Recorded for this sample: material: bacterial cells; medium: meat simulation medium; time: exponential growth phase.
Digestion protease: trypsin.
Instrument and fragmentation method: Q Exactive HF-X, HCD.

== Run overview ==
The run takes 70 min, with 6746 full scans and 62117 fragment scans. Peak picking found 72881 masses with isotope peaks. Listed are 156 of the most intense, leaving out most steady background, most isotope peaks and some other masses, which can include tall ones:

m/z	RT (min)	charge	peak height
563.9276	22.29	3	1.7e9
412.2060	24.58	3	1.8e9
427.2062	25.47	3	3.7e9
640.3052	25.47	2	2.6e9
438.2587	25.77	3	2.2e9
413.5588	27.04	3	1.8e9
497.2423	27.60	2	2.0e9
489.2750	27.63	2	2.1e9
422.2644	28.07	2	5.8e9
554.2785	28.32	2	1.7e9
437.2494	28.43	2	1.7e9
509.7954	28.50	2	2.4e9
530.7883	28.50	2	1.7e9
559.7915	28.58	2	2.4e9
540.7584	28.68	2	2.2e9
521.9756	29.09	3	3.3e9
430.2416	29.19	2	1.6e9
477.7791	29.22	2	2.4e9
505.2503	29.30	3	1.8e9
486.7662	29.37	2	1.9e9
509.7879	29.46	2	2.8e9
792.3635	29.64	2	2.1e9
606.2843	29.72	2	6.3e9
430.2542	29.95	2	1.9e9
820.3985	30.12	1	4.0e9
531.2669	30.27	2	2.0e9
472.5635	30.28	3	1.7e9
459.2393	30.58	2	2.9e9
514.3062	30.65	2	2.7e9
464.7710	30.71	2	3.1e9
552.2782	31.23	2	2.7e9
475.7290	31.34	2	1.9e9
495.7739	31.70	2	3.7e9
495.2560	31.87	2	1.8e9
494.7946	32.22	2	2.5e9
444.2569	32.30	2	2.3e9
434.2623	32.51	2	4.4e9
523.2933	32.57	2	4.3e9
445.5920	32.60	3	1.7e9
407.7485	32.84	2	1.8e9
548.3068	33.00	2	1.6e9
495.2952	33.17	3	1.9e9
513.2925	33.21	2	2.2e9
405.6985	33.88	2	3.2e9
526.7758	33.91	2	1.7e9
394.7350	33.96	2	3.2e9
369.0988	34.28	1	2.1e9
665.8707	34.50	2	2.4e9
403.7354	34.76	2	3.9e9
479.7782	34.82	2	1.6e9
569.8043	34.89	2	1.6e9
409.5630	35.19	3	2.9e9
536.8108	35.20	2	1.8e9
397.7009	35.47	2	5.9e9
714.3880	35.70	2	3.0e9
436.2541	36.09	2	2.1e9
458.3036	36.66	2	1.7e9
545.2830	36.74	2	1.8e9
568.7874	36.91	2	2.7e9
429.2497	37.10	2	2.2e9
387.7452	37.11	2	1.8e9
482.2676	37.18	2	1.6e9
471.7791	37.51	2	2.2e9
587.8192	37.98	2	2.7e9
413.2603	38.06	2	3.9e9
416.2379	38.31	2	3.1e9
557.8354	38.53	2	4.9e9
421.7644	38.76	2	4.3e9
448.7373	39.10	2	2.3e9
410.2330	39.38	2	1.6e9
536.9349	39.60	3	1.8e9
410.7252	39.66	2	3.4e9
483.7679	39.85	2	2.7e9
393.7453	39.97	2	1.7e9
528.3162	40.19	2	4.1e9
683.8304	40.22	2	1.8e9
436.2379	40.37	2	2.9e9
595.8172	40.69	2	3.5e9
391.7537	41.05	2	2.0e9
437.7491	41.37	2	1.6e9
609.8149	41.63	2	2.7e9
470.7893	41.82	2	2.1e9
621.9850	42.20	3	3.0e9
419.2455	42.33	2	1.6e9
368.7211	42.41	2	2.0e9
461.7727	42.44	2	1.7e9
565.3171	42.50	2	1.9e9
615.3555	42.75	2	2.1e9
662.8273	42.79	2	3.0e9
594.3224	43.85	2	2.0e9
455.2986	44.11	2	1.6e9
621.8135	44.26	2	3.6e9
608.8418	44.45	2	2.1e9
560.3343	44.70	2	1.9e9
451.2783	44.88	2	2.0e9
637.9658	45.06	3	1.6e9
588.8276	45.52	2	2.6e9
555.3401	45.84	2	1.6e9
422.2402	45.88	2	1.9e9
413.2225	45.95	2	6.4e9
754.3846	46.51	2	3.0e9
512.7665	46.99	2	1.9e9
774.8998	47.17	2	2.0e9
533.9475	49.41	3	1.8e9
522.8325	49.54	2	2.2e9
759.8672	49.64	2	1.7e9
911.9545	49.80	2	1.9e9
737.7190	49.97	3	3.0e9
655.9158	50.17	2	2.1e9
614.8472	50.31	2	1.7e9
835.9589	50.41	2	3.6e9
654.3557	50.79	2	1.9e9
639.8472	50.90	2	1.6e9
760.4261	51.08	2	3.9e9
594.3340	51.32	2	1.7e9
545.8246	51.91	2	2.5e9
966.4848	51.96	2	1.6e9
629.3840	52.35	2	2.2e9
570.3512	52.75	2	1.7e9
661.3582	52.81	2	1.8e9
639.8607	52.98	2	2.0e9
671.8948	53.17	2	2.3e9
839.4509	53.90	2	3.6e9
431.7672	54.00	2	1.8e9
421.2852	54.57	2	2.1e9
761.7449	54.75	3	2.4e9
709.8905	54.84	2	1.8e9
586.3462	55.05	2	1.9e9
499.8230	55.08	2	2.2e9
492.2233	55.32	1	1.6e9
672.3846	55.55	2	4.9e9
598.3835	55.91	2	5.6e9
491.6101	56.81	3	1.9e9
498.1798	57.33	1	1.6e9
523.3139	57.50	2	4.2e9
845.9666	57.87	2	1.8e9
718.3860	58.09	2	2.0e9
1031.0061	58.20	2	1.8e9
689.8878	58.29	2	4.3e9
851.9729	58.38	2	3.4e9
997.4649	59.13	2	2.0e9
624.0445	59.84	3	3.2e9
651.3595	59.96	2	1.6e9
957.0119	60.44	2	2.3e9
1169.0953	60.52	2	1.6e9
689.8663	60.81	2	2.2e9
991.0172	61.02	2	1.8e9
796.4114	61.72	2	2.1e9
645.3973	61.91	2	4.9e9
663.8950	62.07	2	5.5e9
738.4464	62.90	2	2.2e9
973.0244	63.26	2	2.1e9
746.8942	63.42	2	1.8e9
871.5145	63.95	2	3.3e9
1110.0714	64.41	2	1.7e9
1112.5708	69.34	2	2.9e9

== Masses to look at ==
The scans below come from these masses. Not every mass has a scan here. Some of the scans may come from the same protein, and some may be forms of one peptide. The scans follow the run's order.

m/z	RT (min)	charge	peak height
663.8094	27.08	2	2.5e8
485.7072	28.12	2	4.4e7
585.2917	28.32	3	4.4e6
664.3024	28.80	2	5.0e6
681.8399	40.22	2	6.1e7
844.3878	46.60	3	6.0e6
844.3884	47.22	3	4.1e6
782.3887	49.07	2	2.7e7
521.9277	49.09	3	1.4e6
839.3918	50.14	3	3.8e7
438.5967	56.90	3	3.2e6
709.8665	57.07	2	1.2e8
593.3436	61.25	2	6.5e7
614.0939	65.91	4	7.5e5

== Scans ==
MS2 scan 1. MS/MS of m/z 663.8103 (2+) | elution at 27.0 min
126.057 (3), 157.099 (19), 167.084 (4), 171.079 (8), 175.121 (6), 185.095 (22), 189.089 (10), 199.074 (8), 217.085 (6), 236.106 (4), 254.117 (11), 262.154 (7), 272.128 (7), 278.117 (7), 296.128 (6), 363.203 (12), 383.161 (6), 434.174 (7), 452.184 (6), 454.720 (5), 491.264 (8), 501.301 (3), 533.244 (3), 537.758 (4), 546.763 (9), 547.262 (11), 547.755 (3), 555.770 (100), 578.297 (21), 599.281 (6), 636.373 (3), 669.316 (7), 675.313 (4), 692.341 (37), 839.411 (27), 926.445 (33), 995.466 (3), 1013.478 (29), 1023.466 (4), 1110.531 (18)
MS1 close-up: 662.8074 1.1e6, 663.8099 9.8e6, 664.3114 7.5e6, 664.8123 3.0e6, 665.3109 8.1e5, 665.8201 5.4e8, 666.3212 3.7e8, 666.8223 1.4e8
Peak labels: y1 at 175.121, y2 at 262.154, y3 at 363.203, y4 at 491.264, y5 at 578.297, y6 at 692.341, y7 at 839.411, y8 at 926.445, y9 at 1013.478, y10 at 1110.531, y10++ at 555.770, y11++ at 599.281, b2 at 217.085, y6-NH3 at 675.313, y8-H2O++ at 454.720, y9-H2O at 995.466, y10-H2O++ at 546.763, y10-NH3++ at 547.262, b2-H2O at 199.074, b3-H2O at 296.128, b4-H2O at 383.161, a2 at 189.089, internal-SP-CO at 157.099, internal-SP-H2O at 167.084, internal-SP at 185.095, internal-SPS-H2O at 254.117, internal-SPS at 272.128, internal-PSSFN at 533.244
Peptide: ESPSSFNSQTSR - almost certain
Source protein: Nitroreductase (CKN69_10415, A0A2R8A0D6)

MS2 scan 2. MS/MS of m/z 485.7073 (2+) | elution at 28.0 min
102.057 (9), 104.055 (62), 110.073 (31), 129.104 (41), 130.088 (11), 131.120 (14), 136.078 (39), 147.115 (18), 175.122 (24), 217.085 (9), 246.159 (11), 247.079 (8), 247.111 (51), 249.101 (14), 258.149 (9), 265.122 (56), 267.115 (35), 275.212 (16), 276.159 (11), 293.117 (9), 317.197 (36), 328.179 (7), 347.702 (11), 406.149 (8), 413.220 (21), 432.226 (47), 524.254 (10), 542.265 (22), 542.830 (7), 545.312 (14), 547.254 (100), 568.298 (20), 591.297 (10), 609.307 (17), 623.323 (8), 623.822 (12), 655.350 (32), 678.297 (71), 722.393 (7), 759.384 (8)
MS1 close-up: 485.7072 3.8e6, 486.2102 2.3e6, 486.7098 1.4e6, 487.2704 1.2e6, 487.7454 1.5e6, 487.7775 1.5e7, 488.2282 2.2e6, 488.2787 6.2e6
Peak labels: y1 at 175.122, y2 at 246.159, y3 at 317.197, y4 at 432.226, y5 at 547.254, y6 at 678.297, b2 at 293.117, b3-H2O at 406.149, a1 at 102.057, a2 at 265.122, internal-MD at 247.079, immonium M at 104.055, immonium Y at 136.078
Peptide: EYMDDAAR - almost certain
Source protein: Nitroreductase (CKN69_10415, A0A2R8A0D6)

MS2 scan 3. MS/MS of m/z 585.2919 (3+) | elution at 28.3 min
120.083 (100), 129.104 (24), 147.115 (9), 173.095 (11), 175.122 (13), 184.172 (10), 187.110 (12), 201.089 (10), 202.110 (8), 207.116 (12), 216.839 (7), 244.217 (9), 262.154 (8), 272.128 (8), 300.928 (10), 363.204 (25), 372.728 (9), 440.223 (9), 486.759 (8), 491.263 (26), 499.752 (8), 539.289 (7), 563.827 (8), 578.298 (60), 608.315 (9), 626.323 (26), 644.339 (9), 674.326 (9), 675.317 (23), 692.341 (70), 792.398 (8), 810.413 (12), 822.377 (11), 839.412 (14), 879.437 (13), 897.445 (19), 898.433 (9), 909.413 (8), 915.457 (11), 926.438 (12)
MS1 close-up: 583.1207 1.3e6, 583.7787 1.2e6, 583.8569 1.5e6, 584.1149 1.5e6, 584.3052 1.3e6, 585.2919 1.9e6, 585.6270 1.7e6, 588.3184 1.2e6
Compared with scan 1, the neutral mass is about 427.25 Da heavier. Recurring here: scan 1's y1, y2, y3, y4, y5, y6, y7 and y8. Moved by the same mass: that scan's b2 to 644.339 (b6 here).
Peak labels: y1 at 175.122, y2 at 262.154, y3 at 363.204, y4 at 491.263, y5 at 578.298, y6 at 692.341, y7 at 839.412, y8 at 926.438, b2 at 201.089, b6 at 644.339, b9 at 915.457, y6-H2O at 674.326, y6-NH3 at 675.317, y7-NH3 at 822.377, y8-NH3 at 909.413, b5-H2O at 539.289, b6-H2O at 626.323, b8-H2O at 810.413, b9-H2O at 897.445, b9-NH3 at 898.433, a2 at 173.095, internal-SPS at 272.128, immonium F at 120.083
Peptide: EAVKESPSSFNSQTSR - almost certain
Source protein: Nitroreductase (CKN69_10415, A0A2R8A0D6)

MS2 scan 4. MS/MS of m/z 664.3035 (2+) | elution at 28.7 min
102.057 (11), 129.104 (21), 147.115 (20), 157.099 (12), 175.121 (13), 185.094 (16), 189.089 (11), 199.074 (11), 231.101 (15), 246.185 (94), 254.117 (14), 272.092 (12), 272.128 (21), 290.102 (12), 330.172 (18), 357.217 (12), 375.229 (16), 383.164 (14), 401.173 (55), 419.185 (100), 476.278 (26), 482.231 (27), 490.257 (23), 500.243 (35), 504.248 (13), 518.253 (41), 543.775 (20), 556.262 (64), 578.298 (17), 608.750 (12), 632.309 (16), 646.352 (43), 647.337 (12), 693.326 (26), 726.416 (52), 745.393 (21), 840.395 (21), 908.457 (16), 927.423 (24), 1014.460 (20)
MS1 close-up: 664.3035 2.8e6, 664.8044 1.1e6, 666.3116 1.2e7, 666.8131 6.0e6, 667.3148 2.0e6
Relative to scan 1, this peptide measures about 0.99 Da heavier. The peaks in common include scan 1's y1 and y5. Moved by the same mass, divided by the ion's charge: scan 1's y6 to 693.326, y7 to 840.395, y8 to 927.423, y9 to 1014.460, y10++ to 556.262.
Peak labels: y1 at 175.121, y5 at 578.298, y6 at 693.326, y7 at 840.395, y8 at 927.423, y9 at 1014.460, y10++ at 556.262, b4 at 401.173, b2-H2O at 199.074, b4-H2O at 383.164, a1 at 102.057, a2 at 189.089, internal-SPS-H2O at 254.117, internal-SPS at 272.128
Peptide: ESPSSFN(deam)SQTSR - almost certain
Source protein: Nitroreductase (CKN69_10415, A0A2R8A0D6)

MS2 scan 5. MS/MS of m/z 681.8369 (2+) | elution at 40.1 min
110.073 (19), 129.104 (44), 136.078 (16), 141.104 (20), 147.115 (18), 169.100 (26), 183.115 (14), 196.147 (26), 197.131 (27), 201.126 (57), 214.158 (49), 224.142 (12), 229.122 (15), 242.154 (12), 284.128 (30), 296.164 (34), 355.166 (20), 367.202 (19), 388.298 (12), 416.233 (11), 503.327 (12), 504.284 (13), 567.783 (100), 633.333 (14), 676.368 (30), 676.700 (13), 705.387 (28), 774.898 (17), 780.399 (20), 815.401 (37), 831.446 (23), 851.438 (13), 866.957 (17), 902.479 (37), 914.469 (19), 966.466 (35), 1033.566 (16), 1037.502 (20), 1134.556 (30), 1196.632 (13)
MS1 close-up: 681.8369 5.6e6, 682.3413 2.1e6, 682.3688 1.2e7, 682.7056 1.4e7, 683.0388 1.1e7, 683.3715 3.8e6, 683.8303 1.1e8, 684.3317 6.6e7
Peak labels: y1 at 147.115, y5 at 504.284, y6 at 633.333, y7 at 780.399, y8 at 851.438, y9 at 966.466, y10 at 1037.502, y11 at 1134.556, y11++ at 567.783, b2 at 229.122, y1-H2O at 129.104, a2 at 201.126, internal-PAD at 284.128, internal-PADA at 355.166
Peptide: EVPADAFEATANK - almost certain
Source protein: Nitroreductase (CKN69_10415, A0A2R8A0D6)
Probably co-isolated: QIAALTNHYNTISDDKLK [z=3] - b2 at 242.154, y3 at 388.298, y4 at 503.327, y6 at 705.387, y9 at 1033.566, y10 at 1196.632

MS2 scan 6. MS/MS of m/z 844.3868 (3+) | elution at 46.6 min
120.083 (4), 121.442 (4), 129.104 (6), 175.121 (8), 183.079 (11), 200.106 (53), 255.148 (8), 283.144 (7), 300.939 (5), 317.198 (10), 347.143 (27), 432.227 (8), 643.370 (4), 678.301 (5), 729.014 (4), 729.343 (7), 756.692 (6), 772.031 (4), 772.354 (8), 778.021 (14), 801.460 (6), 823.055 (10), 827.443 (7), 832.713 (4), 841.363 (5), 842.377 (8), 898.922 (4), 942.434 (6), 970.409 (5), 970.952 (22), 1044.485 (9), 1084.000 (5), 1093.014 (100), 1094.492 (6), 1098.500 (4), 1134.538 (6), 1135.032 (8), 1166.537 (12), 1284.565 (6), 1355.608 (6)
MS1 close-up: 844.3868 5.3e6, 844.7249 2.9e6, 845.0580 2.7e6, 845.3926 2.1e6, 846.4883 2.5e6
Compared with scan 2, this peptide measures about 1560.74 Da heavier. Recurring here: that scan's y1, y3, y4 and y6.
Peak labels: y1 at 175.121, y3 at 317.198, y4 at 432.227, y6 at 678.301, y7 at 841.363, y8 at 970.409, y9 at 1098.500, y11 at 1284.565, y12 at 1355.608, y15++ at 842.377, y16++ at 898.922, y17++ at 942.434, y18++ at 970.952, y19++ at 1044.485, y20++ at 1093.014, y20+++ at 729.014, y21++ at 1166.537, y21+++ at 778.021, b2 at 200.106, b3 at 347.143, y20-H2O++ at 1084.000, y21-CH4SO++ at 1134.538, b2-NH3 at 183.079, b3-CH4SO at 283.144, precursor-CH4SO+++ at 823.055, immonium F at 120.083, y20+++ isotope at 729.343, y21-CH4SO++ isotope at 1135.032
Peptide: AQM(ox)PFGSIEQAAGEKEYMDDAAR - almost certain
Source protein: Nitroreductase (CKN69_10415, A0A2R8A0D6)

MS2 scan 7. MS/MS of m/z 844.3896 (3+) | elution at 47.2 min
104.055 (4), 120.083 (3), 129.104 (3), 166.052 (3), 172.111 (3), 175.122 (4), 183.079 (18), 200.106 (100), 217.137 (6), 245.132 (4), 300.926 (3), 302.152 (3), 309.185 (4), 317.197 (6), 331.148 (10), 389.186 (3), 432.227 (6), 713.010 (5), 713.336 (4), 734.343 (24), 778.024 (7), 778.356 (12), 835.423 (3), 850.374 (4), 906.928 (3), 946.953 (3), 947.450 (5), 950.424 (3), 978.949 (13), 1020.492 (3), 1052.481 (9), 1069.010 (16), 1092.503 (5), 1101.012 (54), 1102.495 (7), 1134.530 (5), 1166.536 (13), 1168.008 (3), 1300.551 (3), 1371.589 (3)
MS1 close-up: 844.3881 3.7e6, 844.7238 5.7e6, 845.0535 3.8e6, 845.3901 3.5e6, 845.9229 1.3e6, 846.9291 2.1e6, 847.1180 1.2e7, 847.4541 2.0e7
The same precursor as scan 6. A modification may sit on another residue here, which would move the fragments between the two sites. The peaks in common include scan 6's b2, y1, y3, y4, y21++ and y21+++.
Peak labels: y1 at 175.122, y3 at 317.197, y4 at 432.227, y11 at 1300.551, y12 at 1371.589, y15++ at 850.374, y16++ at 906.928, y17++ at 950.424, y18++ at 978.949, y19++ at 1052.481, y20++ at 1101.012, y20+++ at 734.343, y21++ at 1166.536, y21+++ at 778.024, b2 at 200.106, b3 at 331.148, y18-CH4SO++ at 946.953, y20-CH4SO++ at 1069.010, y20-NH3++ at 1092.503, y21-CH4SO++ at 1134.530, b2-NH3 at 183.079, a2 at 172.111, internal-PF-CO at 217.137, internal-PF at 245.132, internal-PFG at 302.152, internal-PFGS at 389.186, immonium M at 104.055, immonium F at 120.083, y21+++ isotope at 778.356, y18-CH4SO++ isotope at 947.450
Peptide: AQMPFGSIEQAAGEKEYM(ox)DDAAR - almost certain
Source protein: Nitroreductase (CKN69_10415, A0A2R8A0D6)

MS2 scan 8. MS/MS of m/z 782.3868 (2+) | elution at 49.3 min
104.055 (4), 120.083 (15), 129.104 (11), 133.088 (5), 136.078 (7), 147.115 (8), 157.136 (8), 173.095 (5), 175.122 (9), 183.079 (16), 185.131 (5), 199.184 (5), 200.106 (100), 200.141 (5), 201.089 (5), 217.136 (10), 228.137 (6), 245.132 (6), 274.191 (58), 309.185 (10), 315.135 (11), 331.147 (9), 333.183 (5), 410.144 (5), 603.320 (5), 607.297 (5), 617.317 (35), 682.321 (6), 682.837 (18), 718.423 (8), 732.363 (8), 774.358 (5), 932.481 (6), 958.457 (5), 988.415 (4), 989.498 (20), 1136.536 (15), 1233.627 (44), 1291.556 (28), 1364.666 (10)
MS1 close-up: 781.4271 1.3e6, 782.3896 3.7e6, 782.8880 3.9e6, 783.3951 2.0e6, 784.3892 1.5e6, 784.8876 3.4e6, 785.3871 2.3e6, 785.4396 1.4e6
Compared with scan 7, this peptide measures about 967.39 Da lighter. Shared peaks include scan 7's b2 and b3. Moved by the same mass, divided by the ion's charge: scan 7's y20++ to 617.317 (y12++ here), y21++ to 682.837 (y13++ here).
Peak labels: y1 at 147.115, y3 at 333.183, y6 at 603.320, y7 at 732.363, y9 at 932.481, y10 at 989.498, y12 at 1233.627, y12++ at 617.317, y13 at 1364.666, y13++ at 682.837, b2 at 200.106, b3 at 331.147, y1-H2O at 129.104, b2-NH3 at 183.079, internal-PF-CO at 217.136, internal-PF at 245.132, immonium M at 104.055, immonium F at 120.083
Peptide: AQMPFGSIEQAAGEK - almost certain
Source protein: Nitroreductase (CKN69_10415, A0A2R8A0D6)

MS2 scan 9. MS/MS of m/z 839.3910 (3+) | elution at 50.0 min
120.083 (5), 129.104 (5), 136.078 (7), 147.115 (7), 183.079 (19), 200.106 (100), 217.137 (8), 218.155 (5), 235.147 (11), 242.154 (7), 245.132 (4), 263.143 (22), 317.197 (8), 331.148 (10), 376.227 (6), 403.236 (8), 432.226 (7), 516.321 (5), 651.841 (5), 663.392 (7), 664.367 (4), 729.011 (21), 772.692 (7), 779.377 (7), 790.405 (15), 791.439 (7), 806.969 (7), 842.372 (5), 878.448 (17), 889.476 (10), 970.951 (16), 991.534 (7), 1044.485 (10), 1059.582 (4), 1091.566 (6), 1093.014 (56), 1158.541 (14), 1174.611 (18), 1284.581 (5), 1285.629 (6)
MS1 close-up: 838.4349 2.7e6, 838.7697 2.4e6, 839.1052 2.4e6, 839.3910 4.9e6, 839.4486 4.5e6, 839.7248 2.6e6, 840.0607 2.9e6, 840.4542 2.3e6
Peak labels: y3 at 317.197, y4 at 432.226, y11 at 1284.581, y15++ at 842.372, y18++ at 970.951, y19++ at 1044.485, y20++ at 1093.014, y20+++ at 729.011, y21++ at 1158.541, y21+++ at 772.692, b2 at 200.106, b3 at 331.148, b2-NH3 at 183.079, internal-PF-CO at 217.137, internal-PF at 245.132, immonium F at 120.083, immonium Y at 136.078
Peptide: AQMPFGSIEQAAGEKEYMDDAAR selected as M+1 - highly likely
Source protein: Nitroreductase (CKN69_10415, A0A2R8A0D6)

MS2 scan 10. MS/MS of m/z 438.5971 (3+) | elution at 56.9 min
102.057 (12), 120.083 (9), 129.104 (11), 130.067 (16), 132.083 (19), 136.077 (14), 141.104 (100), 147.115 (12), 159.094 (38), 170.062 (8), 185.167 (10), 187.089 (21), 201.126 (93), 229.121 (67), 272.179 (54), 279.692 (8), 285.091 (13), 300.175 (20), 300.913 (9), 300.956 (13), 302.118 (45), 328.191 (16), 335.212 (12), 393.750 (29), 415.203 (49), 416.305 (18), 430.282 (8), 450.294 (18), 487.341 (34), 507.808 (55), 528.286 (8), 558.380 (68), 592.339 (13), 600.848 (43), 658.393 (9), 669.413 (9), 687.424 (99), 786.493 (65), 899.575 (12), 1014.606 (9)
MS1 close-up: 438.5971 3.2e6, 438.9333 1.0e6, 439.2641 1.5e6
Peak labels: y1 at 147.115, y3 at 416.305, y4 at 487.341, y5 at 558.380, y5++ at 279.692, y6 at 687.424, y7 at 786.493, y7++ at 393.750, y8 at 899.575, y8++ at 450.294, y9 at 1014.606, y9++ at 507.808, y10++ at 600.848, b2 at 300.175, b3 at 415.203, b4 at 528.286, y1-H2O at 129.104, y6-H2O at 669.413, y6-H2O++ at 335.212, y10-NH3++ at 592.339, a2 at 272.179, internal-DI-CO at 201.126, internal-DI at 229.121, internal-WD at 302.118, internal-DIV at 328.191, immonium E at 102.057, immonium W at 159.094
Peptide: LWDIVEAALRK - almost certain
Source protein: Nitroreductase (CKN69_10415, A0A2R8A0D6)

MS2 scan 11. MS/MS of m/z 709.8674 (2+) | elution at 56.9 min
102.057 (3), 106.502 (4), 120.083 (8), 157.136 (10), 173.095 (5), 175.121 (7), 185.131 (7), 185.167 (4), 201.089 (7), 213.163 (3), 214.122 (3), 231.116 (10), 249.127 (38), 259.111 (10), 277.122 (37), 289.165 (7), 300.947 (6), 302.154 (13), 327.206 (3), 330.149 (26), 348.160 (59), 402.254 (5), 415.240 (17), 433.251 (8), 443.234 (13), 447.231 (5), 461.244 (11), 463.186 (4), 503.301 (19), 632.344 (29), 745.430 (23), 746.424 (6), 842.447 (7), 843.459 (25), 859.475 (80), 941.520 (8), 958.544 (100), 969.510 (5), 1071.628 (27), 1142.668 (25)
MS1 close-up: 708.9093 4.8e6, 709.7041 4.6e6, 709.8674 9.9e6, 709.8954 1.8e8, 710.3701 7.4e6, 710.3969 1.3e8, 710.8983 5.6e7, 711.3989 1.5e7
Peak labels: y1 at 175.121, y3 at 402.254, y7 at 843.459, b2 at 201.089, b3 at 348.160, b4 at 463.186, b3-H2O at 330.149, a2 at 173.095, immonium E at 102.057, immonium F at 120.083
Peptide: AEFDLPASWNLR - highly likely
Source protein: Nitroreductase (CKN69_10415, A0A2R8A0D6)
Probably co-isolated: EFAIVNLETLNR [z=2] - b2 at 277.122, y2 at 289.165, b4 at 461.244, y4 at 503.301, y5 at 632.344, y6 at 745.430, y7 at 859.475, y8 at 958.544, y9 at 1071.628, y10 at 1142.668

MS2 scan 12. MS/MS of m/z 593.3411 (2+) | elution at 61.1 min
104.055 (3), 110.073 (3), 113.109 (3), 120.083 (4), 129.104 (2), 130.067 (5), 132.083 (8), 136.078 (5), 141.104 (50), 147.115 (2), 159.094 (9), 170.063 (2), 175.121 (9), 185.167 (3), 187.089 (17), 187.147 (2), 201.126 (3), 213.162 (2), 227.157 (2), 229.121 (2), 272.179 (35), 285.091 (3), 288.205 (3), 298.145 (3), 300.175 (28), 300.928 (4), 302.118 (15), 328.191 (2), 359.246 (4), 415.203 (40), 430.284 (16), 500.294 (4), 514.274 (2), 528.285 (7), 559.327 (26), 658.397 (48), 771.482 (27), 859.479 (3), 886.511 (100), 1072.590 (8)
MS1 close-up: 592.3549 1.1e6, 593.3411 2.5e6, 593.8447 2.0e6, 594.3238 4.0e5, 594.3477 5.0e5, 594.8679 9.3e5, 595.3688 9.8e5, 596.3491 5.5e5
Against scan 10, the neutral mass is about 128.10 Da lighter. The peaks in common include scan 10's b2, b3 and b4. Shifted by that mass: that scan's y3 to 288.205 (y2 here), y4 to 359.246 (y3 here), y5 to 430.284 (y4 here), y6 to 559.327 (y5 here), y7 to 658.397 (y6 here).
Peak labels: y1 at 175.121, y2 at 288.205, y3 at 359.246, y4 at 430.284, y5 at 559.327, y6 at 658.397, y7 at 771.482, y8 at 886.511, y9 at 1072.590, b2 at 300.175, b3 at 415.203, b4 at 528.285, a2 at 272.179, a4 at 500.294, internal-IV-CO at 185.167, internal-DI-CO at 201.126, internal-IV at 213.162, internal-DI at 229.121, internal-WD at 302.118, internal-DIV at 328.191, internal-WDIV at 514.274, immonium W at 159.094
Peptide: LWDIVEAALR - almost certain
Source protein: Nitroreductase (CKN69_10415, A0A2R8A0D6)

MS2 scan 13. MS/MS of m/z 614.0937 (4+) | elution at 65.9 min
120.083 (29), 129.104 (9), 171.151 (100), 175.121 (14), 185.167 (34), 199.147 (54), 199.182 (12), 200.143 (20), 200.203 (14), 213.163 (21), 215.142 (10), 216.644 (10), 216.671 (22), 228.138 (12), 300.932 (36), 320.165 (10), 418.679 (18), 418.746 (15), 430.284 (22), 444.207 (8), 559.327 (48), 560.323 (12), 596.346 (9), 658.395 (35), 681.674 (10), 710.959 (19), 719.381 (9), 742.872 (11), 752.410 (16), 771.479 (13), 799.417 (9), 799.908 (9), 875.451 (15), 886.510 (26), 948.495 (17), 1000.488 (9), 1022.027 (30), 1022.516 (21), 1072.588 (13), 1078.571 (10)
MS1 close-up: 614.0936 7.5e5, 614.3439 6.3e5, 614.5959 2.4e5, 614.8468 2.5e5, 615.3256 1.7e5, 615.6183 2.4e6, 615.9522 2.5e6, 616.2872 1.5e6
Compared with scan 12, the neutral mass is about 1267.68 Da heavier. Recurring here: scan 12's y1, y4, y5, y6, y7, y8 and y9.
Peak labels: y1 at 175.121, y4 at 430.284, y5 at 559.327, y6 at 658.395, y7 at 771.479, y8 at 886.510, y9 at 1072.588, y16++ at 948.495, y17++ at 1022.027, y18++ at 1078.571, y18+++ at 719.381, y19+++ at 752.410, b2 at 199.147, a2 at 171.151, internal-VL-CO at 185.167, internal-VL at 213.163, immonium F at 120.083
Peptide: VVVLFNESHDKLWDIVEAALR - almost certain
Source protein: Nitroreductase (CKN69_10415, A0A2R8A0D6)

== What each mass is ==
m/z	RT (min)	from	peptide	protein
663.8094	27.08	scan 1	ESPSSFNSQTSR	Nitroreductase (A0A2R8A0D6)
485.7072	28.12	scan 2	EYMDDAAR	Nitroreductase (A0A2R8A0D6)
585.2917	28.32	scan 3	EAVKESPSSFNSQTSR	Nitroreductase (A0A2R8A0D6)
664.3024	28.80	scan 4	ESPSSFN(deam)SQTSR	Nitroreductase (A0A2R8A0D6)
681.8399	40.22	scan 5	EVPADAFEATANK	Nitroreductase (A0A2R8A0D6)
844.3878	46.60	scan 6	AQM(ox)PFGSIEQAAGEKEYMDDAAR	Nitroreductase (A0A2R8A0D6)
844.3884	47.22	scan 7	AQMPFGSIEQAAGEKEYM(ox)DDAAR	Nitroreductase (A0A2R8A0D6)
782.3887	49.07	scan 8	AQMPFGSIEQAAGEK	Nitroreductase (A0A2R8A0D6)
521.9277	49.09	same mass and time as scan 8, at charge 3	AQMPFGSIEQAAGEK	Nitroreductase (A0A2R8A0D6)
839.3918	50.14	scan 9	AQMPFGSIEQAAGEKEYMDDAAR selected as M+1	Nitroreductase (A0A2R8A0D6)
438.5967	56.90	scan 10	LWDIVEAALRK	Nitroreductase (A0A2R8A0D6)
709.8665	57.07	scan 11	AEFDLPASWNLR	Nitroreductase (A0A2R8A0D6)
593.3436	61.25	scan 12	LWDIVEAALR	Nitroreductase (A0A2R8A0D6)
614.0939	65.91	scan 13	VVVLFNESHDKLWDIVEAALR	Nitroreductase (A0A2R8A0D6)

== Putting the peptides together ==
- Scans 1, 2, 3, 4, 5, 6, 7, 8, 9, 10, 11, 12 and 13: 10 peptides of Nitroreductase (CKN69_10415, A0A2R8A0D6). These scans cover residues 35-85 and 160-194 of its 199 residues.